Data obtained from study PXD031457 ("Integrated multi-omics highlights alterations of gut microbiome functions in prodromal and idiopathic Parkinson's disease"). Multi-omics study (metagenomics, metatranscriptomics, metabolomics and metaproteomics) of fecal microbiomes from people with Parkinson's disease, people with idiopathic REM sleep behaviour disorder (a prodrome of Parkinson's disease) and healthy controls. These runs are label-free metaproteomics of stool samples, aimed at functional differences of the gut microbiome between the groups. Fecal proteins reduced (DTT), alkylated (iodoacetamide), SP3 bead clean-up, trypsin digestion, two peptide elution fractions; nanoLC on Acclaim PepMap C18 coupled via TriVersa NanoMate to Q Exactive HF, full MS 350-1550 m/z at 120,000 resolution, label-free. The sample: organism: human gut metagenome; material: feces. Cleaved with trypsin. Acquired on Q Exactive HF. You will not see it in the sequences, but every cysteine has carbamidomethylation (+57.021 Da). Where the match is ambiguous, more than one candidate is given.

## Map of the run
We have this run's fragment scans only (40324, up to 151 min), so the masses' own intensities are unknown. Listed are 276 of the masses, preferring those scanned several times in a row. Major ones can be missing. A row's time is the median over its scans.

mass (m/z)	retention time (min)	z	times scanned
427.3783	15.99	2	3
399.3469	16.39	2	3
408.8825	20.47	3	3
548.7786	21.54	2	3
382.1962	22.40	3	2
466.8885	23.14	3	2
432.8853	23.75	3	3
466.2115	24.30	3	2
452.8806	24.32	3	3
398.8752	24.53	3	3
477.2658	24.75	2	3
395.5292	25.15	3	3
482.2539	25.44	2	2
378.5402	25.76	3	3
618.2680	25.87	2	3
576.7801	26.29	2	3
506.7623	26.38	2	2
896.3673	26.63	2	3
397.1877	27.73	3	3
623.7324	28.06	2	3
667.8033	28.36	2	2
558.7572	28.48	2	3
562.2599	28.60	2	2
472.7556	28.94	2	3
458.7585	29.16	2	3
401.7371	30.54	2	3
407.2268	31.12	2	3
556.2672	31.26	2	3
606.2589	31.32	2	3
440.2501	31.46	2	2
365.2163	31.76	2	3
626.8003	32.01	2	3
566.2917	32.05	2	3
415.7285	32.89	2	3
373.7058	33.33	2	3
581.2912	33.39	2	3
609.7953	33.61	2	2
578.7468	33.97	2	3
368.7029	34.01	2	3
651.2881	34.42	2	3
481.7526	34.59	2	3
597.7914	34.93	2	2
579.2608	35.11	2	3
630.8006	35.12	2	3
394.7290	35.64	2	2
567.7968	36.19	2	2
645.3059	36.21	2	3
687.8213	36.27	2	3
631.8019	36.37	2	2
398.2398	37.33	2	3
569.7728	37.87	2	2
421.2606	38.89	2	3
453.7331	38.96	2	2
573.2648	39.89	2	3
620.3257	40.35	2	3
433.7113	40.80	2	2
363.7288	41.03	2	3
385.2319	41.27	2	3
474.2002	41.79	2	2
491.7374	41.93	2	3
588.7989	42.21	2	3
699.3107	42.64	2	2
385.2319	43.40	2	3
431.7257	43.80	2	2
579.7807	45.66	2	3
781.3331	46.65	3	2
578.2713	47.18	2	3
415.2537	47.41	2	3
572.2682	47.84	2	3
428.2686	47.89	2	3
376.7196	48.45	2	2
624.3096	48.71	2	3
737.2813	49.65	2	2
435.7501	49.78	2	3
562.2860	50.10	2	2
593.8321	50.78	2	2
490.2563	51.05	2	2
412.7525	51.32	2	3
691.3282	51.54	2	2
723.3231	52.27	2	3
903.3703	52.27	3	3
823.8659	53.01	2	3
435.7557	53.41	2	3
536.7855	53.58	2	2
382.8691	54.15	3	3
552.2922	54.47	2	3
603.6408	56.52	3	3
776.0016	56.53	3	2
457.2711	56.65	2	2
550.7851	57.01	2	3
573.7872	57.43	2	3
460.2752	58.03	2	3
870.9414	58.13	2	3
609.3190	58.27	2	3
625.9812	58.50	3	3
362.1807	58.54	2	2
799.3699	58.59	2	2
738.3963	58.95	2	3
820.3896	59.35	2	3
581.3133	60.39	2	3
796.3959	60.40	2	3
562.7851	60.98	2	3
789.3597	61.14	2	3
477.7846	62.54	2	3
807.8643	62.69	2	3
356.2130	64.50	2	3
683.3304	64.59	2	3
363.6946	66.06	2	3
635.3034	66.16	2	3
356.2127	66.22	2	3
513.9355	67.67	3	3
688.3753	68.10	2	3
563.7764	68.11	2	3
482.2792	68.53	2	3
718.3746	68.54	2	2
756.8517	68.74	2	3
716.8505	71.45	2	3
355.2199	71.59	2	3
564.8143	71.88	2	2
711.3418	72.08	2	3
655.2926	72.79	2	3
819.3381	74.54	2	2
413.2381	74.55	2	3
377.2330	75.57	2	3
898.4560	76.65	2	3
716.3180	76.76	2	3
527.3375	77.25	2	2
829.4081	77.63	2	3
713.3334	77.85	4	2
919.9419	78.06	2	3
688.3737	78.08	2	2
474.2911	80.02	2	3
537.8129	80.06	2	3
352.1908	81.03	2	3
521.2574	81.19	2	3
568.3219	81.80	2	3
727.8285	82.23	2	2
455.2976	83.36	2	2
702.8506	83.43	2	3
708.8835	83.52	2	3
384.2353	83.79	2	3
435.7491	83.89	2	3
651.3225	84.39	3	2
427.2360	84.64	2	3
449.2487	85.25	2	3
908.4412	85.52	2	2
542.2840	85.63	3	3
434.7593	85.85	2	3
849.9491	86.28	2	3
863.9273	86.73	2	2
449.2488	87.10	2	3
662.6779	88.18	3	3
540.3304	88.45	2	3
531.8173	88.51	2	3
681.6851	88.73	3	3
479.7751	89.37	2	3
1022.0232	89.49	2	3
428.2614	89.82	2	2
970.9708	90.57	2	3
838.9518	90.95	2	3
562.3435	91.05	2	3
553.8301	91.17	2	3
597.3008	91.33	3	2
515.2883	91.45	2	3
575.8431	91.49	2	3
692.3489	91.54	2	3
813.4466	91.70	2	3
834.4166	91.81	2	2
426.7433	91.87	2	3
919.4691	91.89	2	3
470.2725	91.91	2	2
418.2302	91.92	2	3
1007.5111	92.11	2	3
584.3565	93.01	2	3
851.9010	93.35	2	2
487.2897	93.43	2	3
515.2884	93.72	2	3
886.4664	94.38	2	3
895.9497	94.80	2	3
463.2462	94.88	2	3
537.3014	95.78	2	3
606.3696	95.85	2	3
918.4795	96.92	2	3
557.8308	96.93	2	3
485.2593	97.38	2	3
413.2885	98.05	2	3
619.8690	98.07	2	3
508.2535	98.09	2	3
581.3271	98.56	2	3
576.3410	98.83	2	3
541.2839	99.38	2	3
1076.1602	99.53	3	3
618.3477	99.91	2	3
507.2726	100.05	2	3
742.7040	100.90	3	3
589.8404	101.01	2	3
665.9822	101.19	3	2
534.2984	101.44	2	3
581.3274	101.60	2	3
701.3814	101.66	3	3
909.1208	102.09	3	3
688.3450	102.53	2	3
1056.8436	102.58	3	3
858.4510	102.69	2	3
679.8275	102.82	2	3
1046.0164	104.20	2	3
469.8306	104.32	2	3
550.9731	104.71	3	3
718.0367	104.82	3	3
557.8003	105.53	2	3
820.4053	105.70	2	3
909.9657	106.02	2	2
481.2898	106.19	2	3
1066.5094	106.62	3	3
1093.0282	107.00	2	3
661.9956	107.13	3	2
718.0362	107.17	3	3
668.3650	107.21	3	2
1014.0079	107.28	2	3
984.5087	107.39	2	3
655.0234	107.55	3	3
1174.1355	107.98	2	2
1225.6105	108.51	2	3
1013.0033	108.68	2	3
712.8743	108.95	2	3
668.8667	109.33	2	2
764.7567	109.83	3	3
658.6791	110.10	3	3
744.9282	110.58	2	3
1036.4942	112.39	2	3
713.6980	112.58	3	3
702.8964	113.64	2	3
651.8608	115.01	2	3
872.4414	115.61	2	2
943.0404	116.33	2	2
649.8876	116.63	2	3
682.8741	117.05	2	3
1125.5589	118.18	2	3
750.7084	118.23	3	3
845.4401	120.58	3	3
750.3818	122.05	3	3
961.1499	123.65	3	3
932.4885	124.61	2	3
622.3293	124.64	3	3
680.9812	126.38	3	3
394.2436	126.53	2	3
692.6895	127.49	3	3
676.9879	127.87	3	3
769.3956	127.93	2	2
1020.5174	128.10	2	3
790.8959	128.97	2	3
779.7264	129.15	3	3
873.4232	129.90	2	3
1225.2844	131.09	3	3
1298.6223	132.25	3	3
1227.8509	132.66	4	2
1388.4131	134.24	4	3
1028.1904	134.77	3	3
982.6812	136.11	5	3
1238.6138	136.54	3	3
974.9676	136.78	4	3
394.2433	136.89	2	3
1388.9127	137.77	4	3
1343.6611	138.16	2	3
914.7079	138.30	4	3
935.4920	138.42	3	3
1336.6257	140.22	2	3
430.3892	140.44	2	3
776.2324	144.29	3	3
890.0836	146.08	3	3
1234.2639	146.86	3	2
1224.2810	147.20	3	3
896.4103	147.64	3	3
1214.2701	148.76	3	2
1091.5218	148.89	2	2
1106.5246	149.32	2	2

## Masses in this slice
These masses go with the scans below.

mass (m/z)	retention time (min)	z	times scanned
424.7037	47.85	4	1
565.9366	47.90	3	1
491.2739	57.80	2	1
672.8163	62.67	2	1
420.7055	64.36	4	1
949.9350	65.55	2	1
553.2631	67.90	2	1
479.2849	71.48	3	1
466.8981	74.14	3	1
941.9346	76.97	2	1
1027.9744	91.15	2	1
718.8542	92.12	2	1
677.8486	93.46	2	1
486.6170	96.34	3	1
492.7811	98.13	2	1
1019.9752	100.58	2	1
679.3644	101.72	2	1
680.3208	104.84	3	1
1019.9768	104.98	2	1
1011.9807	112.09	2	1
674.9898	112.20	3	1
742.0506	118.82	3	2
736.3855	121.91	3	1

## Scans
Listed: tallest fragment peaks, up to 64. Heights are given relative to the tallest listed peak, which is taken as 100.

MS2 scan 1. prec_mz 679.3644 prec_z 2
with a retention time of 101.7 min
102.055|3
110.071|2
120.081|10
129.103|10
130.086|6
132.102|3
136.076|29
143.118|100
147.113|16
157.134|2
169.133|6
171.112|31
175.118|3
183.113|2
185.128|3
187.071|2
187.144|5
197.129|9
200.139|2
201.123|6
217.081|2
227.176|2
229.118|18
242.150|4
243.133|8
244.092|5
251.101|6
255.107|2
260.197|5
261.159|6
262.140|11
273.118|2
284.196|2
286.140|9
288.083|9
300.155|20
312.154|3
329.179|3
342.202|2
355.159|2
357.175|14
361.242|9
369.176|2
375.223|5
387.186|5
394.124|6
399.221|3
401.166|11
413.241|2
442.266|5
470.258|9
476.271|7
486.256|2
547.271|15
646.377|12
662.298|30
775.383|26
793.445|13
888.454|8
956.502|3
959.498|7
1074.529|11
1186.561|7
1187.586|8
Peak annotations:
  147.113 y1 +K
  262.140 y2 +D
  375.223 y3 +I
  547.271 y5 +GS[Formyl]
  662.298 y6 +D
  775.383 y7 +L
  959.498 y9 +AI
  1074.529 y10 +D
  171.112 b2 +GI
  284.196 b3 +I
  399.221 b4 +D
  470.258 b5 +A
  129.103 y1-H2O
  130.086 y1-NH3
  793.445 b8-H2O
  143.118 a2
  442.266 a5
  157.134 int. AI-CO
  185.128 int. AI
  187.071 int. DA
  201.123 int. ID-CO
  227.176 int. II
  229.118 int. ID
  286.140 int. LDG
  288.083 int. DGS[Formyl]
  300.155 int. IDA
  342.202 int. IID
  401.166 int. LDGS[Formyl]
  413.241 int. IIDA
Interpretation: GIIDAILDGS[Formyl]IDK, probability 85%; or anything else, probability 15%

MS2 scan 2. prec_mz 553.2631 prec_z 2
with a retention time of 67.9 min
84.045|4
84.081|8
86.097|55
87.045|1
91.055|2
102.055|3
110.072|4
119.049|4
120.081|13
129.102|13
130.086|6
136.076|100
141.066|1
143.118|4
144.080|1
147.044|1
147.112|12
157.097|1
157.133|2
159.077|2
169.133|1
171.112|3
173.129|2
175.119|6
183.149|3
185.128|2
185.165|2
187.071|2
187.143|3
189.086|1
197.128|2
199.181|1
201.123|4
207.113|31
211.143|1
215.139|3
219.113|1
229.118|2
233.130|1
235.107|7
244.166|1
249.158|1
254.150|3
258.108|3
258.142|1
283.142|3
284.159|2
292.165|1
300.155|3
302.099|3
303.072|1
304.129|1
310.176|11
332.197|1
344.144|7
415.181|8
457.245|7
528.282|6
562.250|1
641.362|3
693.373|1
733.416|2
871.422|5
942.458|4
Peak annotations:
  147.112 y1 +K
  310.176 y2 +Y
  457.245 y3 +F
  528.282 y4 +A
  641.362 y5 +I
  871.422 y7 +DD
  942.458 y8 +A
  235.107 b2 +YA
  129.102 y1-H2O
  130.086 y1-NH3
  292.165 y2-H2O
  207.113 a2
  157.133 int. IA-CO
  159.077 int. AD-CO
  185.128 int. IA
  187.071 int. AD
  201.123 int. DI-CO
  219.113 int. AF
  229.118 int. DI
  300.155 int. DIA
  302.099 int. ADD
  332.197 int. IAF
  344.144 int. DDI
  415.181 int. ADDI
  84.081 imm(K-NH3)
  86.097 imm(L/I)
  120.081 imm(F)
  136.076 imm(Y)
Interpretation: YADDIAFYK, probability 99%

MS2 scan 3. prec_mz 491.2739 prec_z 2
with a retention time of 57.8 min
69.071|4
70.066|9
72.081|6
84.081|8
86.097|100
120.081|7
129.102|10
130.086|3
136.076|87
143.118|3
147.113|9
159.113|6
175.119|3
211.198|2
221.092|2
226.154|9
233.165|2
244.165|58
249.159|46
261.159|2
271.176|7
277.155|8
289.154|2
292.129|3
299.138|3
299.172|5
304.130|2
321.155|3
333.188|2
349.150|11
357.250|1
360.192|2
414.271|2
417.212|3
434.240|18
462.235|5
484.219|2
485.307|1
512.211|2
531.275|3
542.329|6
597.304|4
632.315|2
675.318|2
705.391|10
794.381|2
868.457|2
Peak annotations:
  147.113 y1 +K
  244.165 y2 +P
  357.250 y3 +I
  414.271 y4 +G
  485.307 y5 +A
  542.329 y6 +G
  705.391 y7 +Y
  868.457 y8 +Y
  277.155 b2 +IY
  129.102 y1-H2O
  130.086 y1-NH3
  226.154 y2-H2O
  249.159 a2
  221.092 int. YG
  292.129 int. YGA
  299.172 int. GAGI
  349.150 int. YGAG
  70.066 imm(P)
  84.081 imm(K-NH3)
  86.097 imm(L/I)
  136.076 imm(Y)
Interpretation: IYYGAGIPK, probability 99%

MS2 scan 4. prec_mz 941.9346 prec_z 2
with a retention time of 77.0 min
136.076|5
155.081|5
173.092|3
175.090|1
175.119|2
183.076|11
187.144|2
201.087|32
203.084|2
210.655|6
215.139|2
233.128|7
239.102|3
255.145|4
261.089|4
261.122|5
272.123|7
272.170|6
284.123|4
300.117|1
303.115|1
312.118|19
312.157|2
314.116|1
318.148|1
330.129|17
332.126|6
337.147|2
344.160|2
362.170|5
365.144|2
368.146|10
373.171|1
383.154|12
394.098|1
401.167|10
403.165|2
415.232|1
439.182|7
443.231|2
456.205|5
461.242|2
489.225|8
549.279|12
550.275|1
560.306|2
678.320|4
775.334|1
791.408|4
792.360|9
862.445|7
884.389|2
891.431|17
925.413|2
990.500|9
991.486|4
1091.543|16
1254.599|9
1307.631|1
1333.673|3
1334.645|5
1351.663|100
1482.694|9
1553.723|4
Peak annotations:
  175.119 y1 +R
  272.170 y2 +P
  549.279 y5 +GGY
  678.320 y6 +E
  792.360 y7 +N
  891.431 y8 +V
  990.500 y9 +V
  1254.599 y11 +YT
  1351.663 y12 +P
  1482.694 y13 +M
  1553.723 y14 +A
  201.087 b2 +EA
  330.129 b3 +E
  401.167 b4 +A
  255.145 y2-NH3
  775.334 y7-NH3
  1333.673 y12-H2O
  183.076 b2-H2O
  312.118 b3-H2O
  383.154 b4-H2O
  173.092 a2
  373.171 a4
  175.090 int. AM-CO
  203.084 int. AM
  233.128 int. PY-CO
  261.122 int. PY
  272.123 int. AEA
  314.116 int. EAM-H2O
  318.148 int. GYP
  332.126 int. EAM
  344.160 int. PYT-H2O
  362.170 int. PYT
  403.165 int. AEAM
  461.242 int. PYTV
  560.306 int. PYTVV
  136.076 imm(Y)
  550.275 y5 iso1
Interpretation: EAEAMPYTVVNEGGYPR, probability 99%

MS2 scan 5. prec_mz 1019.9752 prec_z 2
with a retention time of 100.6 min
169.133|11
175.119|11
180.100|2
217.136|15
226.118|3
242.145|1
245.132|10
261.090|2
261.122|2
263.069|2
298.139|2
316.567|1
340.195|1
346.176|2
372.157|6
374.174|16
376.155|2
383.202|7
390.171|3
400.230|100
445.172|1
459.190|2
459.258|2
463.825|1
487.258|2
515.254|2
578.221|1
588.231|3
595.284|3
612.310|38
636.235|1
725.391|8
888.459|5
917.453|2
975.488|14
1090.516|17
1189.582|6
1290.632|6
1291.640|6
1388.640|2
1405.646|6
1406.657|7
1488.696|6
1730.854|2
Peak annotations:
  175.119 y1 +R
  400.230 y3 +PQ
  515.254 y4 +D
  612.310 y5 +P
  725.391 y6 +I
  888.459 y7 +Y
  975.488 y8 +S
  1090.516 y9 +D
  1189.582 y10 +V
  1290.632 y11 +T
  1405.646 y12 +D
  245.132 b2 +IM
  374.174 b3 +E
  487.258 b4 +L
  383.202 y3-NH3
  1388.640 y12-NH3
  1488.696 y13-CH4SO
  217.136 a2
  346.176 a3
  459.258 a4
  226.118 int. PQ
  261.090 int. ME
  261.122 int. LM[Oxidation]
  263.069 int. M[Oxidation]D
  372.157 int. ELM[Oxidation]-H2O
  376.155 int. LM[Oxidation]D
  390.171 int. ELM[Oxidation]
  1291.640 y11 iso1
  1406.657 y12 iso1
Interpretation: IMELM[Oxidation]DTVDSYIPDPQR, probability 98%

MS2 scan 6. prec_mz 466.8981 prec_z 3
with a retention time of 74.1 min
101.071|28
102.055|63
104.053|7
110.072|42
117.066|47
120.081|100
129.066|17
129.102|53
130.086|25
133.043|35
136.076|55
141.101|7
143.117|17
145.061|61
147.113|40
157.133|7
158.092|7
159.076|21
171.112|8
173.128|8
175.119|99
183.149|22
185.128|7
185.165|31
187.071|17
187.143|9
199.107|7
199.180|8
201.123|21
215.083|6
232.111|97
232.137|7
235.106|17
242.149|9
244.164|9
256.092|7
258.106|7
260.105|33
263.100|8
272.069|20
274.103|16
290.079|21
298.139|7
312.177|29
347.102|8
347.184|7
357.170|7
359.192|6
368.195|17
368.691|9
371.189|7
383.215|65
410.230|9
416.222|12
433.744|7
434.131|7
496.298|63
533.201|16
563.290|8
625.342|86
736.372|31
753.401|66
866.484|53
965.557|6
Peak annotations:
  175.119 y1 +R
  312.177 y2 +H
  383.215 y3 +A
  496.298 y4 +L
  625.342 y5 +E
  753.401 y6 +Q
  866.484 y7 +L
  433.744 y7(2+)
  965.557 y8 +V
  563.290 y9(2+) +C
  145.061 b2 +SG
  274.103 b3 +E
  434.131 b4 +C
  533.201 b5 +V
  158.092 y1-NH3
  736.372 y6-NH3
  368.195 y6-H2O(2+)
  368.691 y6-NH3(2+)
  256.092 b3-H2O
  117.066 a2
  157.133 int. LA-CO
  159.076 int. GE-CO
  185.128 int. LA
  187.071 int. GE
  232.111 int. CV-CO
  242.149 int. LQ
  258.106 int. QE
  260.105 int. CV
  272.069 int. EC-H2O
  290.079 int. EC
  347.102 int. GEC
  371.189 int. LQE
  101.071 imm(Q)
  102.055 imm(E)
  110.072 imm(H)
  133.043 imm(C(cam))
Interpretation: SGECVLQELAHR, probability 99%

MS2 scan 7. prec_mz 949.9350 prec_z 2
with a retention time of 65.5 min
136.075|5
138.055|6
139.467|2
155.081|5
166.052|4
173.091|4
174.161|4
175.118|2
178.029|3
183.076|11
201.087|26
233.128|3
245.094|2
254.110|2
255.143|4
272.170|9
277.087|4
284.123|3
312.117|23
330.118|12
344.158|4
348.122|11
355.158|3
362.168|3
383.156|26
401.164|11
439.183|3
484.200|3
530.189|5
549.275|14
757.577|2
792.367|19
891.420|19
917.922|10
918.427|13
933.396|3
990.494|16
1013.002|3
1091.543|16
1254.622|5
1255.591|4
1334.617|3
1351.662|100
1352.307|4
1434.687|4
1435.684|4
Against scan 4, the neutral mass is about 16.00 Da heavier. Recurring here: that scan's y1, y2, y5, y7, y8, y9, y11 and y12.
Peak annotations:
  175.118 y1 +R
  272.170 y2 +P
  549.275 y5 +GGY
  792.367 y7 +NE
  891.420 y8 +V
  990.494 y9 +V
  1091.543 y10 +T
  1254.622 y11 +Y
  1351.662 y12 +P
  201.087 b2 +EA
  401.164 b4 +EA
  255.143 y2-NH3
  1334.617 y12-NH3
  1434.687 y13-CH4SO
  183.076 b2-H2O
  312.117 b3-H2O
  383.156 b4-H2O
  484.200 b5-CH4SO
  530.189 b5-H2O
  173.091 a2
  917.922 prec-CH4SO(2+)
  245.094 int. M[Oxidation]P
  344.158 int. PYT-H2O
  348.122 int. EAM[Oxidation]
  362.168 int. PYT
  136.075 imm(Y)
  918.427 prec-CH4SO(2+) iso1
  1435.684 y13-CH4SO iso1
Interpretation: EAEAM[Oxidation]PYTVVNEGGYPR, probability 99%

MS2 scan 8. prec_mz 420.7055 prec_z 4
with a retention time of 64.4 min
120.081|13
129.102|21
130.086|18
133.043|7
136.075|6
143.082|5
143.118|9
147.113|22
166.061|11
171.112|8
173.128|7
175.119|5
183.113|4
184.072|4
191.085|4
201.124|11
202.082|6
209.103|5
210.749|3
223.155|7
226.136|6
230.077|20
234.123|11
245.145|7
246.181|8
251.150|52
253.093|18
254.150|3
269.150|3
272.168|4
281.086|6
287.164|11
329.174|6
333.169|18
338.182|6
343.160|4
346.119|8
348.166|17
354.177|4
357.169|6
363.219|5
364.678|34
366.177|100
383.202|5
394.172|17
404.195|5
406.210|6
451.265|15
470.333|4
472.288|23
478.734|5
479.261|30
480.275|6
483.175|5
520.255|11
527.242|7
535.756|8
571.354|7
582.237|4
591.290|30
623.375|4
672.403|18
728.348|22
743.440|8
Peak annotations:
  147.113 y1 +K
  246.181 y2 +V
  406.210 y3 +C
  520.255 y4 +N
  591.290 y5 +A
  728.348 y6 +H
  364.678 y6(2+)
  478.734 y8(2+) +DI
  535.756 y9(2+) +N
  251.150 b2 +LH
  366.177 b3 +D
  479.261 b4 +I
  129.102 y1-H2O
  130.086 y1-NH3
  527.242 y9-NH3(2+)
  348.166 b3-H2O
  223.155 a2
  338.182 a3
  451.265 a4
  202.082 int. ND-CO
  209.103 int. HA
  230.077 int. ND
  253.093 int. HD
  343.160 int. NDI
  346.119 int. ANC
  483.175 int. HANC
  133.043 imm(C(cam))
Interpretation: LHDIMNDIHANCVK, probability 99%

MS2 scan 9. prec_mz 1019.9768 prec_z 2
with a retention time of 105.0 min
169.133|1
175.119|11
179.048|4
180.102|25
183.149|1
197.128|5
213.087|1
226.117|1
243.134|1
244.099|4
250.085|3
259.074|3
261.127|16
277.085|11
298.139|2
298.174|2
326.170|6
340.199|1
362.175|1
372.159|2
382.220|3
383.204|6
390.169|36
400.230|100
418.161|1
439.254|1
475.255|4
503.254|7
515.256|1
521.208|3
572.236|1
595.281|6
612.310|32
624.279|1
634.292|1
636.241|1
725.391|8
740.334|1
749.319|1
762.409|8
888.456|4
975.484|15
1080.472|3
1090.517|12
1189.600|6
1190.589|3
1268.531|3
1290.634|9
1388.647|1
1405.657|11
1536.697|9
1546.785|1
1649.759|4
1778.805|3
The same precursor as scan 5, but 4 min later. A modification may sit on another residue here, which would move the fragments between the two sites. The peaks in common include scan 5's y4, y5, y6, y7, y8, y9, y11 and y12.
Peak annotations:
  175.119 y1 +R
  400.230 y3 +PQ
  515.256 y4 +D
  612.310 y5 +P
  725.391 y6 +I
  888.456 y7 +Y
  975.484 y8 +S
  1090.517 y9 +D
  1290.634 y11 +TV
  1405.657 y12 +D
  1536.697 y13 +M
  261.127 b2 +IM[Oxidation]
  390.169 b3 +E
  503.254 b4 +L
  634.292 b5 +M
  749.319 b6 +D
  382.220 y3-H2O
  383.204 y3-NH3
  197.128 b2-CH4SO
  326.170 b3-CH4SO
  372.159 b3-H2O
  439.254 b4-CH4SO
  362.175 a3
  475.255 a4
  213.087 int. PD
  226.117 int. PQ
  243.134 int. EL
  259.074 int. M[Oxidation]E-H2O
  277.085 int. M[Oxidation]E
  521.208 int. M[Oxidation]ELM
Interpretation: IM[Oxidation]ELMDTVDSYIPDPQR, probability 99%

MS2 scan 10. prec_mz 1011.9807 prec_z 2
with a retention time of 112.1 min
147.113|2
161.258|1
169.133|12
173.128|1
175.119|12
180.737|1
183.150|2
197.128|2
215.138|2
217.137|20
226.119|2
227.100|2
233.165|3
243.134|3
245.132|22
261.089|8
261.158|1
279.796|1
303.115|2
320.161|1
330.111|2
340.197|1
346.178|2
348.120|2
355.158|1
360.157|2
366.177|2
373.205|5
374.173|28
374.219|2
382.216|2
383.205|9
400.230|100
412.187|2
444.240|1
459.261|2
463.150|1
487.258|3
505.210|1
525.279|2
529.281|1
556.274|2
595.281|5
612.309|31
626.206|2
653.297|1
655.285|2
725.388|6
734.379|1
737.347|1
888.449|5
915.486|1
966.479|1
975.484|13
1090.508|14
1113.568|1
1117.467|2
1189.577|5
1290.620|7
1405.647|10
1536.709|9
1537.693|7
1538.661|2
Compared with scan 5, this peptide measures about 15.99 Da lighter. Shared peaks include scan 5's y5, y6, y7, y8, y9, y10, y11 and y12.
Peak annotations:
  175.119 y1 +R
  400.230 y3 +PQ
  612.309 y5 +PD
  725.388 y6 +I
  888.449 y7 +Y
  975.484 y8 +S
  1090.508 y9 +D
  1189.577 y10 +V
  595.281 y10(2+)
  1290.620 y11 +T
  1405.647 y12 +D
  1536.709 y13 +M
  245.132 b2 +IM
  374.173 b3 +E
  487.258 b4 +L
  382.216 y3-H2O
  383.205 y3-NH3
  1117.467 b10-H2O
  217.137 a2
  346.178 a3
  459.261 a4
  215.138 int. EL-CO
  226.119 int. PQ
  243.134 int. EL
  261.089 int. ME
  330.111 int. MDT-H2O
  348.120 int. MDT
  360.157 int. LMD
  505.210 int. MELM
  1537.693 y13 iso1
Interpretation: IMELMDTVDSYIPDPQR, probability 99%

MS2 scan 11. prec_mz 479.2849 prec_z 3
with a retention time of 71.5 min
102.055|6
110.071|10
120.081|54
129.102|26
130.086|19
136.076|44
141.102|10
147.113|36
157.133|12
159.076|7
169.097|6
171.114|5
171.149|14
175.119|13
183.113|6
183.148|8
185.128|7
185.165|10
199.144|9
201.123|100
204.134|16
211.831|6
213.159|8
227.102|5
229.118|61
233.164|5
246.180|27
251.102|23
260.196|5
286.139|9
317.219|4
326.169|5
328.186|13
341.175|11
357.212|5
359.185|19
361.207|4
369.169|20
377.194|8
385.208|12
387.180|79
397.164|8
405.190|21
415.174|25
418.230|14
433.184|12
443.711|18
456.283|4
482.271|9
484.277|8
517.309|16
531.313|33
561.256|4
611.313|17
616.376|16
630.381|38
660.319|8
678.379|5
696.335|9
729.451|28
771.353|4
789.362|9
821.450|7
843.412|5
Peak annotations: none
Interpretation: no reliable match

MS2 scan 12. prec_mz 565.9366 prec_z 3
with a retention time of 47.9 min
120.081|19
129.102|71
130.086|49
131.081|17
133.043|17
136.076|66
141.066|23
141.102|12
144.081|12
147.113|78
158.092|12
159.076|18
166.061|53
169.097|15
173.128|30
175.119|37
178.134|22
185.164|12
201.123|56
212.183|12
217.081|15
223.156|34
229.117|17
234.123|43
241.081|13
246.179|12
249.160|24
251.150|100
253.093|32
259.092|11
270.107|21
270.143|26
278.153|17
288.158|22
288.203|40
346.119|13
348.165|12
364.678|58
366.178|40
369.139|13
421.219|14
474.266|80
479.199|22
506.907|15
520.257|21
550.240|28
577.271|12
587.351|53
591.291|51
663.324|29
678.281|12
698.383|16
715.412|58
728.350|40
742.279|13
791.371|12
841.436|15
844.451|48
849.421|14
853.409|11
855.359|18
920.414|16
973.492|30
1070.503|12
Relative to scan 8, this peptide measures about 16.00 Da heavier. Shared peaks include that scan's b2, b3, y1, y2, y4, y5, y6 and y6(2+).
Peak annotations:
  147.113 y1 +K
  246.179 y2 +V
  520.257 y4 +NC
  591.291 y5 +A
  728.350 y6 +H
  364.678 y6(2+)
  841.436 y7 +I
  421.219 y7(2+)
  1070.503 y9 +ND
  251.150 b2 +LH
  366.178 b3 +D
  855.359 b7
  129.102 y1-H2O
  130.086 y1-NH3
  348.165 b3-H2O
  791.371 b7-CH4SO
  223.156 a2
  346.119 int. ANC
  133.043 imm(C(cam))
Interpretation: LHDIM[Oxidation]NDIHANCVK, probability 99%

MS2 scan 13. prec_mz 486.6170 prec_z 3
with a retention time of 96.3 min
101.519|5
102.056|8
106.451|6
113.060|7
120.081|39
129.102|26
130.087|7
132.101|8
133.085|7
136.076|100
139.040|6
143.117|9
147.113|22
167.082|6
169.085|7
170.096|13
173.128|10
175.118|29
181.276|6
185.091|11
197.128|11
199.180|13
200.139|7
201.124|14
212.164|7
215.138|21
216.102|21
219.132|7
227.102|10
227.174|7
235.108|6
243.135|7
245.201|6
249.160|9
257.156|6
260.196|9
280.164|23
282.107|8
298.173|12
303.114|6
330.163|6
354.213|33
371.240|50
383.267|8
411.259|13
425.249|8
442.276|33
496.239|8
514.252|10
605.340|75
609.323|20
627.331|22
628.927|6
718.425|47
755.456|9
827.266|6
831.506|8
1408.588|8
Peak annotations:
  175.118 y1 +R
  371.240 y3 +PV
  442.276 y4 +A
  605.340 y5 +Y
  718.425 y6 +I
  831.506 y7 +I
  215.138 b2 +LT
  330.163 b3 +D
  514.252 b5 +PS
  627.331 b6 +L
  257.156 y2-NH3
  354.213 y3-NH3
  425.249 y4-NH3
  197.128 b2-H2O
  496.239 b5-H2O
  609.323 b6-H2O
  167.082 int. PS-H2O
  173.128 int. SL-CO
  185.091 int. PS
  199.180 int. LI-CO
  201.124 int. SL
  227.174 int. LI
  235.108 int. YA
  280.164 int. PSL-H2O
  298.173 int. PSL
  411.259 int. PSLI
  136.076 imm(Y)
Interpretation: LTDPSLIIYAPVR, probability 99%

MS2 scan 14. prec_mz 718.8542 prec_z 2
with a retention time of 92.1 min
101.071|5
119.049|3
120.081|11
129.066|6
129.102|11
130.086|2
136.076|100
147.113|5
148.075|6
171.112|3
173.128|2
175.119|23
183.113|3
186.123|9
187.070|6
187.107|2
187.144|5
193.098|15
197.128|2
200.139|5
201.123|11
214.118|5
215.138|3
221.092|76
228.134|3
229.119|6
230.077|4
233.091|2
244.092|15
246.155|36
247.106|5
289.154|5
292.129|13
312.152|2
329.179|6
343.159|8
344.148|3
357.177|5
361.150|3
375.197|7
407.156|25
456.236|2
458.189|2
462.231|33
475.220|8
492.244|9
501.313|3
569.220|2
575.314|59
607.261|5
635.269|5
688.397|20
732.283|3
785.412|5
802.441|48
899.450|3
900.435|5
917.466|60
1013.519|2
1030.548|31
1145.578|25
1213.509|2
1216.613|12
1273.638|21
Peak annotations:
  175.119 y1 +R
  246.155 y2 +A
  375.197 y3 +E
  462.231 y4 +S
  575.314 y5 +L
  688.397 y6 +I
  802.441 y7 +N
  917.466 y8 +D
  1030.548 y9 +L
  1145.578 y10 +D
  1216.613 y11 +A
  1273.638 y12 +G
  221.092 b2 +YG
  292.129 b3 +A
  407.156 b4 +D
  635.269 b6 +LD
  785.412 y7-NH3
  899.450 y8-H2O
  900.435 y8-NH3
  1013.519 y9-NH3
  732.283 b7-NH3
  193.098 a2
  101.071 int. GA-CO
  129.066 int. GA
  173.128 int. LS-CO
  183.113 int. LS-H2O
  187.070 int. AD
  200.139 int. NI-CO
  201.123 int. LS
  228.134 int. NI
  229.119 int. DL
  230.077 int. DN
  244.092 int. GAD
  343.159 int. LDN
  344.148 int. DLD
  357.177 int. GADL
  458.189 int. DLDN
  136.076 imm(Y)
Interpretation: YGADLDNILSEAR, probability 99%

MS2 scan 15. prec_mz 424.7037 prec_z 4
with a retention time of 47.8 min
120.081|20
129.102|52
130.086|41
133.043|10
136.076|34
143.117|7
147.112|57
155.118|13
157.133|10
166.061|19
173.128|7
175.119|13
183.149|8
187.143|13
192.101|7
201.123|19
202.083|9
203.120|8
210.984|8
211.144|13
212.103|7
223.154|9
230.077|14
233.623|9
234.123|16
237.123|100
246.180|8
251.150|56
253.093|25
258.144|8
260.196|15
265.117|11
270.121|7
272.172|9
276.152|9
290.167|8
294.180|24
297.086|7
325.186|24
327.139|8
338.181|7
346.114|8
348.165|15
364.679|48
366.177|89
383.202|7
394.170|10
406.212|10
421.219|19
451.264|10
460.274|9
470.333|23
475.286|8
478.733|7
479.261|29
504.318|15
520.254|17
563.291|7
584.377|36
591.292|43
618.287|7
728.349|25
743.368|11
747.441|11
Same neutral mass as scan 12, at another charge and at about the same time. Shared peaks include that scan's b3, y1, y2, y4, y5, y6, y6(2+) and y7(2+).
Peak annotations:
  147.112 y1 +K
  246.180 y2 +V
  406.212 y3 +C
  520.254 y4 +N
  591.292 y5 +A
  728.349 y6 +H
  364.679 y6(2+)
  421.219 y7(2+) +I
  478.733 y8(2+) +D
  251.150 b2 +LH
  366.177 b3 +D
  479.261 b4 +I
  129.102 y1-H2O
  130.086 y1-NH3
  348.165 b3-H2O
  223.154 a2
  338.181 a3
  451.264 a4
  346.114 int. ANC
  133.043 imm(C(cam))
Interpretation: LHDIM[Oxidation]NDIHANCVK, probability 99%

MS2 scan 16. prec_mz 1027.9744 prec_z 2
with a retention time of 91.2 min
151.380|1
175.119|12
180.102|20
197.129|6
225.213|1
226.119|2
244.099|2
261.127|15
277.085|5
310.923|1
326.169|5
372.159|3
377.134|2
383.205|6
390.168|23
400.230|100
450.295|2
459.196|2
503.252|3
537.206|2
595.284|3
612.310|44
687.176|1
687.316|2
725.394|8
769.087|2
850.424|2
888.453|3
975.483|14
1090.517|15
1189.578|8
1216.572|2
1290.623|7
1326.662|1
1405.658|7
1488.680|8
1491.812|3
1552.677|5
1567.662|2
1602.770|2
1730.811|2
Compared with scan 9, the neutral mass is about 16.00 Da heavier. Recurring here: that scan's y3, y5, y6, y7, y8, y9, y11 and y12. Shifted by that mass: that scan's y13 to 1552.677.
Peak annotations:
  175.119 y1 +R
  400.230 y3 +PQ
  612.310 y5 +PD
  725.394 y6 +I
  888.453 y7 +Y
  975.483 y8 +S
  1090.517 y9 +D
  1189.578 y10 +V
  595.284 y10(2+)
  1290.623 y11 +T
  1405.658 y12 +D
  1552.677 y13 +M[Oxidation]
  261.127 b2 +IM[Oxidation]
  390.168 b3 +E
  503.252 b4 +L
  383.205 y3-NH3
  1488.680 y13-CH4SO
  1730.811 y15-CH4SO
  197.129 b2-CH4SO
  326.169 b3-CH4SO
  372.159 b3-H2O
  226.119 int. PQ
  277.085 int. M[Oxidation]E
  537.206 int. M[Oxidation]ELM[Oxidation]
Interpretation: IM[Oxidation]ELM[Oxidation]DTVDSYIPDPQR, probability 99%

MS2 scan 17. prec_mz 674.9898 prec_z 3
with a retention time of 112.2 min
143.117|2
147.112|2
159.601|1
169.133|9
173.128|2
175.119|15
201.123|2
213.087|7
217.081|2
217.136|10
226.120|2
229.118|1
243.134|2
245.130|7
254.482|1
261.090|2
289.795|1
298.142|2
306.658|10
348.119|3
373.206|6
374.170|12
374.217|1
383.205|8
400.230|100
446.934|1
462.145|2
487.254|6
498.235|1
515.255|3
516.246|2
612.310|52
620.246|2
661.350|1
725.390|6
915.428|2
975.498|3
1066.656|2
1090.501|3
Same neutral mass as scan 10, in a different charge state and at about the same time. Shared peaks include that scan's b3, b4, y1, y3, y5, y6, y8 and y9.
Peak annotations:
  175.119 y1 +R
  400.230 y3 +PQ
  515.255 y4 +D
  612.310 y5 +P
  306.658 y5(2+)
  725.390 y6 +I
  975.498 y8 +SY
  1090.501 y9 +D
  245.130 b2 +IM
  374.170 b3 +E
  487.254 b4 +L
  383.205 y3-NH3
  498.235 y4-NH3
  298.142 y5-NH3(2+)
  915.428 b8-H2O
  217.136 a2
  173.128 int. TV-CO
  201.123 int. TV
  213.087 int. PD
  217.081 int. DT
  226.120 int. PQ
  243.134 int. EL
  261.090 int. ME
  348.119 int. MDT
Interpretation: IMELMDTVDSYIPDPQR, probability 99%

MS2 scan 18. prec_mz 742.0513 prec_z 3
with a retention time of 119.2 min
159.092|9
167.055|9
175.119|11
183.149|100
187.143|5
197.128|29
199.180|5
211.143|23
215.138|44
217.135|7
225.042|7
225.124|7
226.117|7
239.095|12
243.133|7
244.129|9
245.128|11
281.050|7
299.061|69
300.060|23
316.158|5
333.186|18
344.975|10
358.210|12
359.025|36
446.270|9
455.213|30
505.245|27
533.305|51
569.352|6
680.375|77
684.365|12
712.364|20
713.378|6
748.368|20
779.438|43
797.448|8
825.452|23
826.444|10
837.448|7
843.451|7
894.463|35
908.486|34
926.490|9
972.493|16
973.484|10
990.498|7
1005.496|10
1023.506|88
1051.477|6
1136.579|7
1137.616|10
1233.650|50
Peak annotations:
  175.119 y1 +R
  333.186 y3 +TG
  446.270 y4 +I
  533.305 y5 +S
  680.375 y6 +F
  779.438 y7 +V
  894.463 y8 +D
  1023.506 y9 +E
  1136.579 y10 +I
  1233.650 y11 +P
  243.133 b2 +EI
  843.451 b7
  990.498 b8 +M[Oxidation]
  316.158 y3-NH3
  1005.496 y9-H2O
  225.124 b2-H2O
  712.364 b6-H2O
  825.452 b7-H2O
  826.444 b7-NH3
  926.490 b8-CH4SO
  972.493 b8-H2O
  215.138 a2
  183.149 int. PI-CO
  211.143 int. PI
  217.135 int. PF-CO
  244.129 int. DK
  245.128 int. PF
  358.210 int. PFL
  455.213 int. PIED
  505.245 int. PFLM[Oxidation]
  713.378 b6-H2O iso1
  973.484 b8-H2O iso1
Interpretation: EIDKPFLM[Oxidation]PIEDVFSITGR isolated at M+1, probability 99%

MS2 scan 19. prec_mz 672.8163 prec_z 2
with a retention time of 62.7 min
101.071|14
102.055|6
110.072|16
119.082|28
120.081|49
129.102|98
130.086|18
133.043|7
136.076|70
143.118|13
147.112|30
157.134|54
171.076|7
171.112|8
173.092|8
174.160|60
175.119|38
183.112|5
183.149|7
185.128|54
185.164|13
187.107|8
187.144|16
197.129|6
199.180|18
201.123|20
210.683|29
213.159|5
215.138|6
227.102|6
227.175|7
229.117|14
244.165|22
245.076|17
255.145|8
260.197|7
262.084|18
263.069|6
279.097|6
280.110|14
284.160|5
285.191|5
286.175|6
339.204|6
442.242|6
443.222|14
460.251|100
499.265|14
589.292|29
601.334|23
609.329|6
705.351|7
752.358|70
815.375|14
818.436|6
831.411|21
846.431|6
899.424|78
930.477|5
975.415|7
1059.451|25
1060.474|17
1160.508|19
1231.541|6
Peak annotations:
  175.119 y1 +R
  460.251 y4 +PST
  589.292 y5 +E
  752.358 y6 +Y
  899.424 y7 +F
  1059.451 y8 +C
  1160.508 y9 +T
  1231.541 y10 +A
  185.128 b2 +LA
  286.175 b3 +T
  442.242 y4-H2O
  443.222 y4-NH3
  157.134 a2
  173.092 int. AT
  227.102 int. EP
  262.084 int. TC
  102.055 imm(E)
  120.081 imm(F)
  133.043 imm(C(cam))
  136.076 imm(Y)
Interpretation: LATCFYEPSTR, probability 99%

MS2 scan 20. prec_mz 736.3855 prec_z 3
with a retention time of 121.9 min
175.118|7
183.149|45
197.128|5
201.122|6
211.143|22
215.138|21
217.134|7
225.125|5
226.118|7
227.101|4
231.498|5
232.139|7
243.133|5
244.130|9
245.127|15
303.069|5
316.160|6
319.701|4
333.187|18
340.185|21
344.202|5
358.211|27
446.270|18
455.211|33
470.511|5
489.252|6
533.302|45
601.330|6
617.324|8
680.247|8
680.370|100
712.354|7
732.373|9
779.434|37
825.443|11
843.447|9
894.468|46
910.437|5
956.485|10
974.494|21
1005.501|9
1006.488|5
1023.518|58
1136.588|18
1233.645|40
Peak annotations:
  175.118 y1 +R
  232.139 y2 +G
  333.187 y3 +T
  446.270 y4 +I
  533.302 y5 +S
  680.370 y6 +F
  779.434 y7 +V
  894.468 y8 +D
  1136.588 y10 +IE
  1233.645 y11 +P
  617.324 y11(2+)
  243.133 b2 +EI
  974.494 b8
  316.160 y3-NH3
  1005.501 y9-H2O
  1006.488 y9-NH3
  225.125 b2-H2O
  825.443 b7-H2O
  956.485 b8-H2O
  215.138 a2
  183.149 int. PI-CO
  201.122 int. SI
  211.143 int. PI
  217.134 int. PF-CO
  244.130 int. DK
  245.127 int. PF
  340.185 int. PIE
  358.211 int. PFL
  455.211 int. PIED
  489.252 int. PFLM
Interpretation: EIDKPFLMPIEDVFSITGR, probability 99%

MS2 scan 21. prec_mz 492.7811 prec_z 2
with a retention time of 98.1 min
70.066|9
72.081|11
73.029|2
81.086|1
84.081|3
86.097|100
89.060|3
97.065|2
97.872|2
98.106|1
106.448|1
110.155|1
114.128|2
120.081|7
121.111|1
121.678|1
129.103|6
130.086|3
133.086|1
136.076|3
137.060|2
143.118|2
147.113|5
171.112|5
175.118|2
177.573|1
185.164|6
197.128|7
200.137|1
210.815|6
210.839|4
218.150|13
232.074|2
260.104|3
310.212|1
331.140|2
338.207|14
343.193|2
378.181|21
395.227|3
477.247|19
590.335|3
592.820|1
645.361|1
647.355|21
Peak annotations:
  147.113 y1 +K
  218.150 y2 +A
  378.181 y3 +C
  477.247 y4 +V
  590.335 y5 +L
  647.355 y6 +G
  338.207 b3 +[Gln->pyro-Glu]-QLL
  395.227 b4 +G
  129.103 y1-H2O
  130.086 y1-NH3
  200.137 y2-H2O
  197.128 a2
  310.212 a3
  143.118 int. LG-CO
  171.112 int. LG
  232.074 int. CA
  260.104 int. VC
  331.140 int. VCA
  72.081 imm(V)
  84.081 imm(K-NH3)
  86.097 imm(L/I)
Interpretation: [Gln->pyro-Glu]-QLLGLVCAK, probability 99%

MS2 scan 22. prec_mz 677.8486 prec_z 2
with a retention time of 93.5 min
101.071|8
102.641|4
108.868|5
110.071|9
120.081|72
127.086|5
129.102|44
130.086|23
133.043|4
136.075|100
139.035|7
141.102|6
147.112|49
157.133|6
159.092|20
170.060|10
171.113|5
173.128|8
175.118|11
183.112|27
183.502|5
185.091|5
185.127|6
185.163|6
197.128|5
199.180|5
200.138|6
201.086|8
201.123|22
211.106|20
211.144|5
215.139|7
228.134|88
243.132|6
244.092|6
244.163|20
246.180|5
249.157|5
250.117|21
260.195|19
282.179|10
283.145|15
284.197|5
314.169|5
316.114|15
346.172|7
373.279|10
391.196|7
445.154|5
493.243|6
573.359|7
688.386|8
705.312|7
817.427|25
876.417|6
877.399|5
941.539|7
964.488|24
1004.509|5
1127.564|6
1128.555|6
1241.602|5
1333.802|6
Peak annotations:
  147.112 y1 +K
  260.195 y2 +I
  373.279 y3 +L
  573.359 y5 +AE
  688.386 y6 +D
  817.427 y7 +E
  964.488 y8 +F
  1127.564 y9 +Y
  1241.602 y10 +N
  228.134 b2 +IN
  391.196 b3 +Y
  129.102 y1-H2O
  130.086 y1-NH3
  211.106 b2-NH3
  200.138 a2
  201.086 int. AE
  215.139 int. EL-CO
  243.132 int. EL
  314.169 int. AEL
  316.114 int. EDA
  445.154 int. EDAE
  120.081 imm(F)
  136.075 imm(Y)
  1128.555 y9 iso1
Interpretation: INYFEDAELIK, probability 99%

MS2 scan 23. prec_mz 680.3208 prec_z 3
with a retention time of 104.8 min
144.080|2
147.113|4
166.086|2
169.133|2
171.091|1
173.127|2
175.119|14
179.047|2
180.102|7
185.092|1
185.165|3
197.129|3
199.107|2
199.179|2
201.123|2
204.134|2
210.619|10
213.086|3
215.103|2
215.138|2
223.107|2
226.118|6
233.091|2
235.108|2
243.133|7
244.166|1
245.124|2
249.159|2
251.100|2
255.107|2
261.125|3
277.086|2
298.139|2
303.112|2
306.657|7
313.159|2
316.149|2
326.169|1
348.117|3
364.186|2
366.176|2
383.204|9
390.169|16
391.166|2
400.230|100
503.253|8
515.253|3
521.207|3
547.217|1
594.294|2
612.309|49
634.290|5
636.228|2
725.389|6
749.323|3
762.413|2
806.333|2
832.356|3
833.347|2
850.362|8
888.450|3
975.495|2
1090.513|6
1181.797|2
Same neutral mass as scan 9, in a different charge state and at about the same time. The peaks in common include scan 9's y1, y3, y4, y5, y6, y7, y8 and y9.
Peak annotations:
  175.119 y1 +R
  400.230 y3 +PQ
  515.253 y4 +D
  612.309 y5 +P
  306.657 y5(2+)
  725.389 y6 +I
  888.450 y7 +Y
  975.495 y8 +S
  1090.513 y9 +D
  261.125 b2 +IM[Oxidation]
  390.169 b3 +E
  503.253 b4 +L
  634.290 b5 +M
  749.323 b6 +D
  850.362 b7 +T
  383.204 y3-NH3
  594.294 y5-H2O
  298.139 y5-NH3(2+)
  197.129 b2-CH4SO
  326.169 b3-CH4SO
  832.356 b7-H2O
  173.127 int. TV-CO
  185.092 int. PD-CO
  201.123 int. TV
  213.086 int. PD
  215.103 int. VD
  215.138 int. EL-CO
  223.107 int. SY-CO
  226.118 int. PQ
  233.091 int. SY-H2O
  243.133 int. EL
  251.100 int. SY
  277.086 int. M[Oxidation]E
  316.149 int. DTV
  348.117 int. MDT
  364.186 int. SYI
  521.207 int. M[Oxidation]ELM
  391.166 b3 iso1
  833.347 b7-H2O iso1
Interpretation: IM[Oxidation]ELMDTVDSYIPDPQR, probability 99%

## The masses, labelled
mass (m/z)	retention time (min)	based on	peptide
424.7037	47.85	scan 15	LHDIM[Oxidation]NDIHANCVK
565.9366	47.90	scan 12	LHDIM[Oxidation]NDIHANCVK
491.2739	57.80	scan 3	IYYGAGIPK
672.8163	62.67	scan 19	LATCFYEPSTR
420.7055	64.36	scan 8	LHDIMNDIHANCVK
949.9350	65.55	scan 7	EAEAM[Oxidation]PYTVVNEGGYPR
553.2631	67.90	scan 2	YADDIAFYK
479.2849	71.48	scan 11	unknown
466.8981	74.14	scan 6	SGECVLQELAHR
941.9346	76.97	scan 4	EAEAMPYTVVNEGGYPR
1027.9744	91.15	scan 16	IM[Oxidation]ELM[Oxidation]DTVDSYIPDPQR
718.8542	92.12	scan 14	YGADLDNILSEAR
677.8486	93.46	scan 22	INYFEDAELIK
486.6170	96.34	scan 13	LTDPSLIIYAPVR
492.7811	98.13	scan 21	[Gln->pyro-Glu]-QLLGLVCAK
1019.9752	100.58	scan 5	IMELM[Oxidation]DTVDSYIPDPQR
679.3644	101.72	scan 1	GIIDAILDGS[Formyl]IDK
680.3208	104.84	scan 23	IM[Oxidation]ELMDTVDSYIPDPQR
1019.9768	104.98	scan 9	IM[Oxidation]ELMDTVDSYIPDPQR
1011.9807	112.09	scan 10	IMELMDTVDSYIPDPQR
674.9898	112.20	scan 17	IMELMDTVDSYIPDPQR
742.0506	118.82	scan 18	EIDKPFLM[Oxidation]PIEDVFSITGR isolated at M+1
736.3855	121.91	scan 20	EIDKPFLMPIEDVFSITGR